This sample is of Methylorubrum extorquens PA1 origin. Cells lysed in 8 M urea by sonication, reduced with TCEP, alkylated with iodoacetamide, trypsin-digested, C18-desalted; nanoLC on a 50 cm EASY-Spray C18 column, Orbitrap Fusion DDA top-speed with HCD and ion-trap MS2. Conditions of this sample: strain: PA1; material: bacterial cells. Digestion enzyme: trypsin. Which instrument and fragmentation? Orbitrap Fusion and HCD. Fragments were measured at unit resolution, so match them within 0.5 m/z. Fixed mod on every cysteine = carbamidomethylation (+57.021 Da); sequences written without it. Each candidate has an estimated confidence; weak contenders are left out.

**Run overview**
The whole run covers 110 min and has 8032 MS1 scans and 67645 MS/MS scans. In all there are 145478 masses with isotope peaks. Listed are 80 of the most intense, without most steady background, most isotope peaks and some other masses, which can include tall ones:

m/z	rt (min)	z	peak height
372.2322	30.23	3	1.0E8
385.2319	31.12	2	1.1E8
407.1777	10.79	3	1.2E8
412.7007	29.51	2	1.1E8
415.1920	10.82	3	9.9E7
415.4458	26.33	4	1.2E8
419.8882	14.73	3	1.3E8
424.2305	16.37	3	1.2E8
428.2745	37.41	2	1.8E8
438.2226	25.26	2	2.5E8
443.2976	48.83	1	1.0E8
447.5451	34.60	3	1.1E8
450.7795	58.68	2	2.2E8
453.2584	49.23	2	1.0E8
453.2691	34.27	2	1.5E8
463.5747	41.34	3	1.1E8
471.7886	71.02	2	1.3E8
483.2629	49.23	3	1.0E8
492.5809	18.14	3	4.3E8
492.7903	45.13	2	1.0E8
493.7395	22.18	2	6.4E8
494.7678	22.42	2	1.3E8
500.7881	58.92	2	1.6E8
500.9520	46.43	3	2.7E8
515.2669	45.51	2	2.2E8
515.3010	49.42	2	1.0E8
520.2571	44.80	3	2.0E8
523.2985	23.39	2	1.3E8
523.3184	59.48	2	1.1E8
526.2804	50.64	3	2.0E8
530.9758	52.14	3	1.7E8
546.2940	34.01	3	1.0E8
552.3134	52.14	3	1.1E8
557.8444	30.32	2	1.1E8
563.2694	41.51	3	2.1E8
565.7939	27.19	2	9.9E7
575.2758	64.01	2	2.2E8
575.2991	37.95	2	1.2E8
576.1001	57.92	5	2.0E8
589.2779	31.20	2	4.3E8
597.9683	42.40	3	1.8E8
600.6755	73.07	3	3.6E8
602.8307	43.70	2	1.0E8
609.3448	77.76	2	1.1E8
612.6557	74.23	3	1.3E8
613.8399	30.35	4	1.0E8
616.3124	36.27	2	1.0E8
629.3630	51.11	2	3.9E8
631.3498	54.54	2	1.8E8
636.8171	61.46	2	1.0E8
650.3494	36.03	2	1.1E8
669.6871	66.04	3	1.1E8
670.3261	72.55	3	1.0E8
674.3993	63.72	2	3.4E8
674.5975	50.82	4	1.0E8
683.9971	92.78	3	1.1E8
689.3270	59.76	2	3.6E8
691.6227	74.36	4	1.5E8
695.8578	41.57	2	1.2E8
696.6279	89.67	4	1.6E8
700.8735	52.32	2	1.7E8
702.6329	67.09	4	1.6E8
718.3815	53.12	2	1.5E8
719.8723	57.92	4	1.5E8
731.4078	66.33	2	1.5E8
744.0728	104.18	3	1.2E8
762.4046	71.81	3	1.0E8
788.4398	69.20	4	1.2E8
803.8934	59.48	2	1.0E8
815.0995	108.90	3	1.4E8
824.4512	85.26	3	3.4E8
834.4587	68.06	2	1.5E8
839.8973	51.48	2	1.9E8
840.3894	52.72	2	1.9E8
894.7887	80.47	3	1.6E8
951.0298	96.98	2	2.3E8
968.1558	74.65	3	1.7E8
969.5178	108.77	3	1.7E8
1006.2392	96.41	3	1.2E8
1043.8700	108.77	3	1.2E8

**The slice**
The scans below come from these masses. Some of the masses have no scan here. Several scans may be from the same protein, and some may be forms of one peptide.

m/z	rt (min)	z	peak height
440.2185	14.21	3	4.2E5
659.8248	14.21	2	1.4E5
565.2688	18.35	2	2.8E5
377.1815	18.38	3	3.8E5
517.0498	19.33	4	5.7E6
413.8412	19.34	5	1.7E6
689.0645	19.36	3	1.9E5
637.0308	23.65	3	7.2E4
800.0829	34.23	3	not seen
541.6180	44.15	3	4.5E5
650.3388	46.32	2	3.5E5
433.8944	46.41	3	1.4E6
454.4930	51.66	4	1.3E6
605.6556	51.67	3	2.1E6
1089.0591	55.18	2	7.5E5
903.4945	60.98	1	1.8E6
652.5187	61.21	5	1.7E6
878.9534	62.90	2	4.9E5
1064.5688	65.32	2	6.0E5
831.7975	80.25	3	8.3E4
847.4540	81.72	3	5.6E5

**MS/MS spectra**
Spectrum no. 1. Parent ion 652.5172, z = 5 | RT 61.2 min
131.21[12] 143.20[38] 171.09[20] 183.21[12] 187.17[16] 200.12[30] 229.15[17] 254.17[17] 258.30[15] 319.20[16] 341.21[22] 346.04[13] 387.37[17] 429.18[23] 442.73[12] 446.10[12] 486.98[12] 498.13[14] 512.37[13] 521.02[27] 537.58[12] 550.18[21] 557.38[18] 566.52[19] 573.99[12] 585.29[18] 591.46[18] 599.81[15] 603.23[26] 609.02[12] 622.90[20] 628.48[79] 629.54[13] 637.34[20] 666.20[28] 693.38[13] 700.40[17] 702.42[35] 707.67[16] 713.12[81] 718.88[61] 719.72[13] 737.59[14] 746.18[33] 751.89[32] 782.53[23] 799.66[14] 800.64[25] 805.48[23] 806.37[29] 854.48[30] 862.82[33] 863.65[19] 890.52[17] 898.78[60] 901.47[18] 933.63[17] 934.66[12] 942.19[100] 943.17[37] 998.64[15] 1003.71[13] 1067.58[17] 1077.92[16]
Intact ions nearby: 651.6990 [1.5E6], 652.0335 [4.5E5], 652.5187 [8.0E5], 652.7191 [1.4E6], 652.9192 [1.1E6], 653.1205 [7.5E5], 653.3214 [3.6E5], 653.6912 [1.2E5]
Peptide: no reliable match

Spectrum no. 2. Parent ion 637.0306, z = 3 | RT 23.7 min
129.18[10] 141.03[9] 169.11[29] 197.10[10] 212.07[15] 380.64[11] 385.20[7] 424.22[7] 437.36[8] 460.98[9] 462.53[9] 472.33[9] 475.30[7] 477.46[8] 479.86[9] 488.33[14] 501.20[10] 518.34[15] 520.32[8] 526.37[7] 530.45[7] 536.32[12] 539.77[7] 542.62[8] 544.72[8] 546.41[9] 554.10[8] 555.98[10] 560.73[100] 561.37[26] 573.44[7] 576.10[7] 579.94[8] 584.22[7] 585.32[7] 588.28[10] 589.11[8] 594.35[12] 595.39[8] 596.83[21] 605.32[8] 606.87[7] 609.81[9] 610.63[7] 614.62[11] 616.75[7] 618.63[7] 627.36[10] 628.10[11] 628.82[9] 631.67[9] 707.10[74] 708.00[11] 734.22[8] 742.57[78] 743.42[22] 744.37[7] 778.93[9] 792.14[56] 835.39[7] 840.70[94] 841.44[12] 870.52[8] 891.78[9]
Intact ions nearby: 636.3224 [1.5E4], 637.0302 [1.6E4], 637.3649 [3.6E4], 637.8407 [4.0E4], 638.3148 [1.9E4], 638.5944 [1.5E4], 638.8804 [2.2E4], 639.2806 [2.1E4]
Peptide: GTAPVAPQRPTPPARPAPK, probability 90%
Annotated peaks: y13²⁺ at 707.10; y14²⁺ +A at 742.57; y15²⁺ +V at 792.14; y16²⁺ +P at 840.70; y16³⁺ at 560.73; b10²⁺ at 488.33; y1-H2O at 129.18; y11-H2O²⁺ at 585.32; b2-H2O at 141.03; b3-H2O at 212.07; b7 or y11²⁺ at 594.35

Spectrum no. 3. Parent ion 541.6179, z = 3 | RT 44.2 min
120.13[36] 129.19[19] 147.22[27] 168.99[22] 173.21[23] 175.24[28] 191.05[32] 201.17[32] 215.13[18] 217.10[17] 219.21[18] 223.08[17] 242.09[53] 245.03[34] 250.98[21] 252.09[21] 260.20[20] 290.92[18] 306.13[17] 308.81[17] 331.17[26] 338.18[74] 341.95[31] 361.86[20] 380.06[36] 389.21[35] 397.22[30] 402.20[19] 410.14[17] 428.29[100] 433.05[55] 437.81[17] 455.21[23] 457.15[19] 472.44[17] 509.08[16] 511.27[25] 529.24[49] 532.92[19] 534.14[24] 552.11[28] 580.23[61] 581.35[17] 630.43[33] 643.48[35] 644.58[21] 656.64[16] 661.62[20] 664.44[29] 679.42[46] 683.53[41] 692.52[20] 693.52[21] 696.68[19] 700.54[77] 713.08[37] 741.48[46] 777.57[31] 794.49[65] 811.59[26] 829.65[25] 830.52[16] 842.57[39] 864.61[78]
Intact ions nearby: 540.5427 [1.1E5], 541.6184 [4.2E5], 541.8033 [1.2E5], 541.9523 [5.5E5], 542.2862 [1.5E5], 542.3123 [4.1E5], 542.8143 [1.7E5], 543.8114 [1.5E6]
Peptide: TVHLEVDEGNTPALK, probability 99%
Annotated peaks: y1 +K at 147.22; y2 +L at 260.20; y4 +PA at 428.29; y5 +T at 529.24; y7 +GN at 700.54; b2 +TV at 201.17; b3 +H at 338.18; b5 +LE at 580.23; b5²⁺ at 290.92; b6 +V at 679.42; b7 +D at 794.49; a2 at 173.21; y6 or y12²⁺ at 643.48; b5+i at 581.35

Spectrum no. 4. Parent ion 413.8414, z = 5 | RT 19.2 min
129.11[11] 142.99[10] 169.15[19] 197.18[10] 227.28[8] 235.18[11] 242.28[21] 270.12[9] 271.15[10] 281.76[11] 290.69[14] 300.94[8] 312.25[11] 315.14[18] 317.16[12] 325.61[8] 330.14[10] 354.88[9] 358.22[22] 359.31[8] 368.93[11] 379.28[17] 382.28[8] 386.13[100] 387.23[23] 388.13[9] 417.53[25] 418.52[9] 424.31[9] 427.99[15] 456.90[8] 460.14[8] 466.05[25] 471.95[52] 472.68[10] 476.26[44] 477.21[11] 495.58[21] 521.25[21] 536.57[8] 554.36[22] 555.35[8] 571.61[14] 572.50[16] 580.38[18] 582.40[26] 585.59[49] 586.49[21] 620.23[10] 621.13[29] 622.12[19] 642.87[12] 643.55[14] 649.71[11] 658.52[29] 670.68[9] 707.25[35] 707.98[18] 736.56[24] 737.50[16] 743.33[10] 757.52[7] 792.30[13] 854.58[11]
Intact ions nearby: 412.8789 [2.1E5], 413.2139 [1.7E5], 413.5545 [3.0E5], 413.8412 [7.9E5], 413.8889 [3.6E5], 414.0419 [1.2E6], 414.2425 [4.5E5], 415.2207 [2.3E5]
Peptide: RGTAPVAPQRPTPPARPAPK, probability 98%
Annotated peaks: y7 at 736.56; y12²⁺ at 658.52; y13²⁺ +P at 707.25; y13³⁺ at 471.95; b4 at 386.13; b5²⁺ +P at 242.28; b6 +V at 582.40; b14³⁺ at 476.26; y11-H2O²⁺ at 585.59; a1 or y1-H2O at 129.11; y3 or b3 at 315.14; b4+i at 387.23

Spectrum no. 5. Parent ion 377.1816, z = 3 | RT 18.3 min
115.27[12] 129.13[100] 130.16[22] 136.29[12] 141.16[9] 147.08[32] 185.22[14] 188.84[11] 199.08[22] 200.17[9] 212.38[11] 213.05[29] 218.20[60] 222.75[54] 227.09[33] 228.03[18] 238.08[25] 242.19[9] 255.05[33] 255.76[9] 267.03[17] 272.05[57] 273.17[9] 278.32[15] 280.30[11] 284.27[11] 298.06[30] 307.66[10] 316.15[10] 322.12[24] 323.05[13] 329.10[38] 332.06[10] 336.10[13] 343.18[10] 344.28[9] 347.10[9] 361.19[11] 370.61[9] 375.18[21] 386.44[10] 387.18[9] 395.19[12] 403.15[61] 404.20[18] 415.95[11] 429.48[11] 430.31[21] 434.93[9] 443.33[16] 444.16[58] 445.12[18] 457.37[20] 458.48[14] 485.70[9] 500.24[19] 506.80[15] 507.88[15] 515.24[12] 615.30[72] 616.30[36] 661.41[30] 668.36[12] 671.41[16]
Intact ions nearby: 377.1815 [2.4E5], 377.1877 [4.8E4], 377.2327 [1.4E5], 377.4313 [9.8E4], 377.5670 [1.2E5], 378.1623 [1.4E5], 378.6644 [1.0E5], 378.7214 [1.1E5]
Peptide: DRMPDAPEAK, probability 99%
Annotated peaks: y1 +K at 147.08; y2 +A at 218.20; y3 +E at 347.10; y4 +P at 444.16; y4²⁺ at 222.75; y5 +A at 515.24; y9²⁺ at 507.88; b2 +DR at 272.05; b3 +M at 403.15; b4 +P at 500.24; b5 +D at 615.30; y1-H2O at 129.13; a3 at 375.18; b3+i at 404.20; y4+i at 445.12; b5+i at 616.30

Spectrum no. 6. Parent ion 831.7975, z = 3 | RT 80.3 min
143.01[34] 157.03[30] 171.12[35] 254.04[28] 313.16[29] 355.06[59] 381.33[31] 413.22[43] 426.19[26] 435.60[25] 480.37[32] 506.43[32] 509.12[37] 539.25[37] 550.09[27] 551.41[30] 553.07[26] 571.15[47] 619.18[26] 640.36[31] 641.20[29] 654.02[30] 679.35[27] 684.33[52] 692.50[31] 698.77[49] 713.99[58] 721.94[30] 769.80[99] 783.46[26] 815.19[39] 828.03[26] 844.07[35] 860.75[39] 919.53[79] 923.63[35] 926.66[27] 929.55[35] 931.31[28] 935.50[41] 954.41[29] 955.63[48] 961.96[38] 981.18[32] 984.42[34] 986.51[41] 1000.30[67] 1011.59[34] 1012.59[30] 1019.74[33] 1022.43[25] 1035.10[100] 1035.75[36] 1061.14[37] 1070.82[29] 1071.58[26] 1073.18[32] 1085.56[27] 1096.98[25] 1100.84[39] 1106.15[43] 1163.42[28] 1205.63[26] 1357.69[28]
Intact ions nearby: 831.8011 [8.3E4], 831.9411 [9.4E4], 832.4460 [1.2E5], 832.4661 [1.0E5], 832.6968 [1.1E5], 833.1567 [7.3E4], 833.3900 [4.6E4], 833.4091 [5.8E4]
Peptide: not identified

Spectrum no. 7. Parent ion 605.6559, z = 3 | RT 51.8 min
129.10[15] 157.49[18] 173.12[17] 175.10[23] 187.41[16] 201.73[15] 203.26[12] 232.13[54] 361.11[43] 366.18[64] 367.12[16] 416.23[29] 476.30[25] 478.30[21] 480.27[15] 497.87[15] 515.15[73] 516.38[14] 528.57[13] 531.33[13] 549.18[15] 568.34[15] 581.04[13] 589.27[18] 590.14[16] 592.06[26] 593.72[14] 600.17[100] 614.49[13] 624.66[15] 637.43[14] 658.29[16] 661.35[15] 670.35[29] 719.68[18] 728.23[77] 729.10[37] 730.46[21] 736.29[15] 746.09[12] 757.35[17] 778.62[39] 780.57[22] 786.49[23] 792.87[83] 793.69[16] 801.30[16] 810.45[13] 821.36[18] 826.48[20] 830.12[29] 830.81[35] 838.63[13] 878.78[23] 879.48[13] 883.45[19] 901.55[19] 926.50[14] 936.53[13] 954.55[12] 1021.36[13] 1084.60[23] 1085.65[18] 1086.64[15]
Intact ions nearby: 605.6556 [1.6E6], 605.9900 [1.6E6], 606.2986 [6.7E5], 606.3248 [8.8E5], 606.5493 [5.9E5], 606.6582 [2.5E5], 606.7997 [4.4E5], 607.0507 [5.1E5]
Peptide: RVGPVEFLGEVRDEGR, probability 99%
Annotated peaks: y1 +R at 175.10; y2 +G at 232.13; y3 +E at 361.11; y4 +D at 476.30; y6²⁺ +VR at 366.18; y10²⁺ at 589.27; y14²⁺ at 780.57; y15²⁺ +V at 830.12; b9²⁺ at 478.30; b10 +E at 1084.60; b12²⁺ +VR at 670.35; b13²⁺ +D at 728.23; b14²⁺ +E at 792.87; b12-H2O²⁺ at 661.35; b10+i at 1085.65

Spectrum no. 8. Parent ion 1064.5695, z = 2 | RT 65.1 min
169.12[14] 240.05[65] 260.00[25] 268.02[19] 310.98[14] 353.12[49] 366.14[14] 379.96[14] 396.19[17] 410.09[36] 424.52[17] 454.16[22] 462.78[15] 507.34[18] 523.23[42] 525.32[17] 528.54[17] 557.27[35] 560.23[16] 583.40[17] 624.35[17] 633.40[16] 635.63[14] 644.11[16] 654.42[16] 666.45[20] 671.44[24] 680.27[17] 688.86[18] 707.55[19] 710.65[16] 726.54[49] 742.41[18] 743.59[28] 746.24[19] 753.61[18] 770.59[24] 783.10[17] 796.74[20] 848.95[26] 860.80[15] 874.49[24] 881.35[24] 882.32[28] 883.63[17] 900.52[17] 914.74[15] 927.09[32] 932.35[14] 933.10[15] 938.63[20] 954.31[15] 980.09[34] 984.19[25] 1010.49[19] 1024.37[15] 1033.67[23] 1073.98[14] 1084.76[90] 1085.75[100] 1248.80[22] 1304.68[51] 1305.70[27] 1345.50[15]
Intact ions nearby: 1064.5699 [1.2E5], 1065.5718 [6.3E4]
Peptide: AVPAALTEAGYPSASANPTVIK, probability 99%
Annotated peaks: y2 +IK at 260.00; y5 +PTV at 557.27; y6 +N at 671.44; y7 +A at 742.41; y9 +AS at 900.52; y11 +PS at 1084.76; y13 +GY at 1304.68; b3 +AVP at 268.02; b5 +AA at 410.09; b6 +L at 523.23; b7 +T at 624.35; b10 +EAG at 881.35; y9-H2O at 882.32; a3 at 240.05; a4 at 310.98; y13+i at 1305.70

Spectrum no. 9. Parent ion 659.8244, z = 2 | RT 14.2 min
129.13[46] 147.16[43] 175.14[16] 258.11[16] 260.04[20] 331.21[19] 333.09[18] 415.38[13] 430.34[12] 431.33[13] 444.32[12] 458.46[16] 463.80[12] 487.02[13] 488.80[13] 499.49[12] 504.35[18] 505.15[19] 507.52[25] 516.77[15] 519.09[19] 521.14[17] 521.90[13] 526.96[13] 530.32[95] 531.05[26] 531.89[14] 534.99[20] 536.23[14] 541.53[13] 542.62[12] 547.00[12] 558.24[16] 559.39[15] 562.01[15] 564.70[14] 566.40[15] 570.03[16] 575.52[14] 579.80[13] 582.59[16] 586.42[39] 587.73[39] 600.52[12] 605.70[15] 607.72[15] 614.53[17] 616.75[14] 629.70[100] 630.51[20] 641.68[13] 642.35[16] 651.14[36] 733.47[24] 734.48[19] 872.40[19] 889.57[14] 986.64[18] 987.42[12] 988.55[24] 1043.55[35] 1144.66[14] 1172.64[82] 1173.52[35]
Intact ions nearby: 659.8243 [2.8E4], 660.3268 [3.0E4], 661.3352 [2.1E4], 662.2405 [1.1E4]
Peptide: SGDAVRPMTAGEK, probability 99%
Annotated peaks: y1 +K at 147.16; y3 +GE at 333.09; y5 +TA at 505.15; y7 +PM at 733.47; y8 +R at 889.57; y9 +V at 988.55; y10²⁺ +A at 530.32; y11²⁺ +D at 587.73; b3 +SGD at 260.04; b4 +A at 331.21; b5 +V at 430.34; b6 +R at 586.42; b10 at 986.64; b11 +G at 1043.55; b12 +E at 1172.64; y1-H2O at 129.13; y2-H2O at 258.11; p-H2O²⁺ at 651.14; b12+i at 1173.52

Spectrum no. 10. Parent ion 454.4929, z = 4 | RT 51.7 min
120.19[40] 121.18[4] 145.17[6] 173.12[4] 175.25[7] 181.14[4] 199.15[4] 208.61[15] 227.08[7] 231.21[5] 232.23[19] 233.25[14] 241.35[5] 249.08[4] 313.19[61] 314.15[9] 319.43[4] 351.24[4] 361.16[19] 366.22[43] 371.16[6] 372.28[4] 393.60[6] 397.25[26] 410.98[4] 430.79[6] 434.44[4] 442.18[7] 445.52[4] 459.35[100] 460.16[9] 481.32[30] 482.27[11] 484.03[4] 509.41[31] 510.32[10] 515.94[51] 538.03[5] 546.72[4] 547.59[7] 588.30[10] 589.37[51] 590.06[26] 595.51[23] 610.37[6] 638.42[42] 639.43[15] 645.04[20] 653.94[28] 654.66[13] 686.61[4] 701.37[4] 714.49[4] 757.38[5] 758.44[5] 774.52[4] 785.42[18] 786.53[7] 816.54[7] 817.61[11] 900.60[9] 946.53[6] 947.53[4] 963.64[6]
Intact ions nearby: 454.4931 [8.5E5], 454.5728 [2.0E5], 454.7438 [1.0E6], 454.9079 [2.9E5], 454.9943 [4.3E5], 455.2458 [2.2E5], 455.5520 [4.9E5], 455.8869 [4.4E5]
Same neutral mass as scan 7, at another charge and at about the same time. Shared peaks include that scan's y1, y2, y3, y6²⁺ and y10²⁺.
Peptide: RVGPVEFLGEVRDEGR, probability 99%
Annotated peaks: y1 +R at 175.25; y2 +G at 232.23; y3 +E at 361.16; y3²⁺ at 181.14; y6²⁺ +VRD at 366.22; y8²⁺ +GE at 459.35; y9²⁺ +L at 515.94; y10²⁺ +F at 589.37; y11²⁺ +E at 653.94; b3 +RVG at 313.19; b5 +PV at 509.41; b6 +E at 638.42; b7 +F at 785.42; y11-H2O²⁺ at 645.04; a5 at 481.32; a6 at 610.37; F immonium at 120.19; b5+i at 510.32; b6+i at 639.43; b7+i at 786.53

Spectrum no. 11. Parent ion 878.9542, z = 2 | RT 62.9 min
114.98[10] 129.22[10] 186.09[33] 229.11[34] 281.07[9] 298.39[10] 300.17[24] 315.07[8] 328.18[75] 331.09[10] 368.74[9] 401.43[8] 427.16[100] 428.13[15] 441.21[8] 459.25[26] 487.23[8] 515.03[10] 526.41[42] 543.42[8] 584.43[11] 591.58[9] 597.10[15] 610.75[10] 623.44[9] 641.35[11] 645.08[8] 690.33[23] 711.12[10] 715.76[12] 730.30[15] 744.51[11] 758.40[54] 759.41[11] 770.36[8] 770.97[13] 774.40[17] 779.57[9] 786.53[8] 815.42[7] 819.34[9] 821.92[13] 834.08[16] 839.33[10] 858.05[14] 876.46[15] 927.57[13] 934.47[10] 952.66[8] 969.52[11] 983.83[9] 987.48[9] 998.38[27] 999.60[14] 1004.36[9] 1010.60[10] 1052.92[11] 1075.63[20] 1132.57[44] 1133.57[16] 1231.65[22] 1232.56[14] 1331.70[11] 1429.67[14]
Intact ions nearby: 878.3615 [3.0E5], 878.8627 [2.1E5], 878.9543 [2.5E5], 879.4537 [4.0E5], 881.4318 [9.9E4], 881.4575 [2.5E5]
Peptide: unidentified

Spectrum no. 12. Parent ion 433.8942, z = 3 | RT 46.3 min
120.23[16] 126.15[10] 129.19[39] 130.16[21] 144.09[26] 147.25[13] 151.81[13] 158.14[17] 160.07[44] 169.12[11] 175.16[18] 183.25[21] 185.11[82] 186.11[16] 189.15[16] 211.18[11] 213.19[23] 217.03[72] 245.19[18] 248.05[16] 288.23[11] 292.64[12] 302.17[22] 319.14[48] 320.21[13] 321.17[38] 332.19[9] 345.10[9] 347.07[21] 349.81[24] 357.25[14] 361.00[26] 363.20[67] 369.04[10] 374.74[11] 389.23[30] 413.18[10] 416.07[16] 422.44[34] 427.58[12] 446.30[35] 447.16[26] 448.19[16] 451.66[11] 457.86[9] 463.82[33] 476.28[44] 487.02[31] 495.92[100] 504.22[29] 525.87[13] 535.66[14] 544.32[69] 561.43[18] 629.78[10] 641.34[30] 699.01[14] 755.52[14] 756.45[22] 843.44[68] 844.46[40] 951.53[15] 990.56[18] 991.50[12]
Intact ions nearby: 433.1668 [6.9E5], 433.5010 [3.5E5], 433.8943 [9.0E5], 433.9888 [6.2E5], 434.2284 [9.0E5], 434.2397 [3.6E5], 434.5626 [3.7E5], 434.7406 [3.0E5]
Peptide: VLPFSDHDTLR, probability 99%
Annotated peaks: y1 +R at 175.16; y2 +L at 288.23; y3 +T at 389.23; y4 +D at 504.22; y5 +H at 641.34; y5²⁺ at 321.17; y6 +D at 756.45; y7 +S at 843.44; y7²⁺ at 422.44; y8 +F at 990.56; y8²⁺ at 495.92; y9³⁺ +P at 363.20; b2 +VL at 213.19; y1-NH3 at 158.14; a2 at 185.11; b5 or y9²⁺ at 544.32; F immonium at 120.23; y7+i at 844.46; y8+i at 991.50

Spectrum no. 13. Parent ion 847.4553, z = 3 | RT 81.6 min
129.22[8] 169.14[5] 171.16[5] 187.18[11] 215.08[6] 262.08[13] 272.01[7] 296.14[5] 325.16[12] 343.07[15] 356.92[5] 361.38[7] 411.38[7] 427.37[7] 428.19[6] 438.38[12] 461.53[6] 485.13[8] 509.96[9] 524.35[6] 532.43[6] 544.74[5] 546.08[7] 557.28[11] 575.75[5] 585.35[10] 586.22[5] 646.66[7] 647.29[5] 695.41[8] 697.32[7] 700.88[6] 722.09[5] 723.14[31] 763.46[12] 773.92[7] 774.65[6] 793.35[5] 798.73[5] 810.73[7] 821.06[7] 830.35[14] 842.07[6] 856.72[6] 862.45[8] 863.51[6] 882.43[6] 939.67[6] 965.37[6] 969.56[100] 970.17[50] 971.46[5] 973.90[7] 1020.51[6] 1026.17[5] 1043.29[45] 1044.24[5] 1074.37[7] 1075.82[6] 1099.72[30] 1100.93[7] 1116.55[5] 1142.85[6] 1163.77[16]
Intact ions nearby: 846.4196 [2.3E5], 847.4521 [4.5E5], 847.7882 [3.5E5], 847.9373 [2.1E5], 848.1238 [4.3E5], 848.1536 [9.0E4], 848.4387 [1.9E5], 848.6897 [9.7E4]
Peptide: TLGALFPEADAAIAGRPVAGLTADSR, probability 90%
Annotated peaks: y2 +SR at 262.08; y16²⁺ at 763.46; y17²⁺ +D at 821.06; y20²⁺ +PEA at 969.56; y21²⁺ +F at 1043.29; y22²⁺ +L at 1099.72; y24²⁺ +GA at 1163.77; b2 +TL at 215.08; b3 +G at 272.01; b4 +A at 343.07; b4-H2O at 325.16; b6-H2O at 585.35; b9-H2O at 882.43; a2 at 187.18

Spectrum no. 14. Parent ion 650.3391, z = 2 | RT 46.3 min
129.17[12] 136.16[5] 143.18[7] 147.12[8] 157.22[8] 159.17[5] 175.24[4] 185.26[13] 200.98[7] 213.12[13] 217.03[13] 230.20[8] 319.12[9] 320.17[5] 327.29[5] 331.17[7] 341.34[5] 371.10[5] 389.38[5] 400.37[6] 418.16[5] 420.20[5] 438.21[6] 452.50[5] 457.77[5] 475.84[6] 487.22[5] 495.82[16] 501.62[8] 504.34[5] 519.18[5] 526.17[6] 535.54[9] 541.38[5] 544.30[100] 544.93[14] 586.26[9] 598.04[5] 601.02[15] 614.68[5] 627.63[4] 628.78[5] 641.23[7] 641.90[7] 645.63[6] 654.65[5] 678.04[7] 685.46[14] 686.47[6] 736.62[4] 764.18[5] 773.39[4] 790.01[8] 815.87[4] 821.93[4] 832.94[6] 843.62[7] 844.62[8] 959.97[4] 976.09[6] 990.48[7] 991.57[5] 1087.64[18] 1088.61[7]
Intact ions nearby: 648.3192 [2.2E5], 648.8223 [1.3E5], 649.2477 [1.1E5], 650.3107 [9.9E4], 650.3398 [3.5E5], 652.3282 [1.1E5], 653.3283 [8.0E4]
Same neutral mass as scan 12, in a different charge state and at about the same time. Recurring here: scan 12's b2, y1, y3, y4, y8 and y8²⁺.
Peptide: VLPFSDHDTLR, probability 99%
Annotated peaks: y1 +R at 175.24; y3 +TL at 389.38; y4 +D at 504.34; y8 at 990.48; y8²⁺ at 495.82; y9 +P at 1087.64; y10²⁺ +L at 601.02; b2 +VL at 213.12; y1-H2O at 157.22; y9-H2O²⁺ at 535.54; a2 at 185.26; b5 or y9²⁺ at 544.30; y8+i at 991.57; y9+i at 1088.61

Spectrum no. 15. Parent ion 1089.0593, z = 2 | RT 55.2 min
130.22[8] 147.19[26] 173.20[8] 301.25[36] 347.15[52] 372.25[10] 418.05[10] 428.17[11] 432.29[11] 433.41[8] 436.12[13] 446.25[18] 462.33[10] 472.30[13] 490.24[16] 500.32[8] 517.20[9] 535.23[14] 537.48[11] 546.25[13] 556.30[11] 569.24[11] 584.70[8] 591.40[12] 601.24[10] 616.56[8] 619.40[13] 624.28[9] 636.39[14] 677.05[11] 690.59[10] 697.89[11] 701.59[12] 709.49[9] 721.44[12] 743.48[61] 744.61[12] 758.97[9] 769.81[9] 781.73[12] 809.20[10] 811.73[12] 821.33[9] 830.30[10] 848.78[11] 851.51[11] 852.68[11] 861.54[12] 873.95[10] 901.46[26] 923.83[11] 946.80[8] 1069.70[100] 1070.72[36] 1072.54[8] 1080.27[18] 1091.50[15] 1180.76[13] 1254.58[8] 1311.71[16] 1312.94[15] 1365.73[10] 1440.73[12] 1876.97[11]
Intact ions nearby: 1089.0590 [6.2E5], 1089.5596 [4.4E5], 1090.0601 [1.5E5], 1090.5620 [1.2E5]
Peptide: SAVNYTTENQPAGTPTVVSIK, probability 99%
Annotated peaks: y1 +K at 147.19; y3 +SI at 347.15; y4 +V at 446.25; y7 +PTV at 743.48; y9 +GT at 901.46; y11 +PA at 1069.70; y13 +NQ at 1311.71; y14 +E at 1440.73; b4 at 372.25; b5 +Y at 535.23; b6 +T at 636.39; y4-H2O at 428.17; b5-H2O at 517.20; b6-NH3 at 619.40; b10-NH3 at 1091.50; p-H2O²⁺ at 1080.27; y7+i at 744.61; y11+i at 1070.72

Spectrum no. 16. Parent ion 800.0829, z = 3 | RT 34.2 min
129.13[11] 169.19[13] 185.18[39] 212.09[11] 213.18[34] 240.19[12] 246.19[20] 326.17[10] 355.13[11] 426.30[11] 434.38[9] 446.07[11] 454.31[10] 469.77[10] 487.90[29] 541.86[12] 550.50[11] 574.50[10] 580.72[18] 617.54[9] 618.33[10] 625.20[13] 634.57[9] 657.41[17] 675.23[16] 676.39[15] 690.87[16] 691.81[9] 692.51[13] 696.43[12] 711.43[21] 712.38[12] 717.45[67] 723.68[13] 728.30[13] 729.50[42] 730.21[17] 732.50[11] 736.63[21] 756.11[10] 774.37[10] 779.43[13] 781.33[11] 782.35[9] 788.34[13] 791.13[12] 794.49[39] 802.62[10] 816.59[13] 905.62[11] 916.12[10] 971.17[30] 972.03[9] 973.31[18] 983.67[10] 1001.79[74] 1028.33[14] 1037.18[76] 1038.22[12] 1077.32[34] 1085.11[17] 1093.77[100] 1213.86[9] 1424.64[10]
Peptide: LVLAGPERVDTSGEGTGGQKAEAR, probability 99%
Annotated peaks: y2 +AR at 246.19; y4 +AE at 446.07; y5 +K at 574.50; y8 +GGQ at 816.59; y10²⁺ +GT at 487.90; y12²⁺ +GE at 580.72; y19²⁺ at 973.31; y20²⁺ +G at 1001.79; y21²⁺ +A at 1037.18; y22²⁺ +L at 1093.77; y22³⁺ at 729.50; b2 +LV at 213.18; b3 +L at 326.17; b5 +AG at 454.31; b14 at 1424.64; b22²⁺ at 1077.32; a2 at 185.18; a5 at 426.30; y15²⁺ or b15-H2O²⁺ at 732.50; p-H2O³⁺ at 794.49

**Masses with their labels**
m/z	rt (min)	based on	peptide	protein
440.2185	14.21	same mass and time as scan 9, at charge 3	SGDAVRPMTAGEK	MFS transporter (A0A1S1P8S3)
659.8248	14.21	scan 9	SGDAVRPMTAGEK	MFS transporter (A0A1S1P8S3)
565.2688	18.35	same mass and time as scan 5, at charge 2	DRMPDAPEAK	Putative ABC transporter putative ATPase, duplicated ATPase domains (A0A2N9AKJ5)
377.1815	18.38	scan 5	DRMPDAPEAK	Putative ABC transporter putative ATPase, duplicated ATPase domains (A0A2N9AKJ5)
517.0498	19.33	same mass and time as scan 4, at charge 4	RGTAPVAPQRPTPPARPAPK	secE
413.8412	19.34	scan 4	RGTAPVAPQRPTPPARPAPK	secE
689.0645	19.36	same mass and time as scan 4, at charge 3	RGTAPVAPQRPTPPARPAPK	secE
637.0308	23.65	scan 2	GTAPVAPQRPTPPARPAPK	secE
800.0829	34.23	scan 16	LVLAGPERVDTSGEGTGGQKAEAR	Putative ABC transporter putative ATPase, duplicated ATPase domains (A0A2N9AKJ5)
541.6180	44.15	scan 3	TVHLEVDEGNTPALK	rimI
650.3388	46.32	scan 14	VLPFSDHDTLR	murE
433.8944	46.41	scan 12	VLPFSDHDTLR	murE
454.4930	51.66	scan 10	RVGPVEFLGEVRDEGR	secE
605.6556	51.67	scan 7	RVGPVEFLGEVRDEGR	secE
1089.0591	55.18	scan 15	SAVNYTTENQPAGTPTVVSIK	MFS transporter (A0A1S1P8S3)
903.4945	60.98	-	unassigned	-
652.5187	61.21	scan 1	unassigned	-
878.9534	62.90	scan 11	unassigned	-
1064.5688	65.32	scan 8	AVPAALTEAGYPSASANPTVIK	MFS transporter (A0A1S1P8S3)
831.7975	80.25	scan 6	unassigned	-
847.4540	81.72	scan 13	TLGALFPEADAAIAGRPVAGLTADSR	murE

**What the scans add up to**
- Scans 2, 4, 7 and 10: 3 peptides of Protein translocase subunit SecE (secE, B7KN24, Methylorubrum extorquens). These scans cover residues 44-79 of its 126 residues.
- Scans 5 and 16: 2 peptides of Putative ABC transporter putative ATPase, duplicated ATPase domains (TK0001_1170, A0A2N9AKJ5, Methylorubrum extorquens). These scans cover residues 397-406 and 515-538 of its 621 residues.
- Scans 8, 9 and 15: 3 peptides of MFS transporter (BK022_01550, A0A1S1P8S3, Methylorubrum extorquens). These scans cover residues 10-22, 412-432 and 446-467 of its 578 residues.
- Scans 12, 13 and 14: 2 peptides of UDP-N-acetylmuramoyl-L-alanyl-D-glutamate--2,6-diaminopimelate ligase (murE, A0AAX3WGY6, Methylorubrum extorquens). These scans cover residues 10-35 and 478-488 of its 496 residues.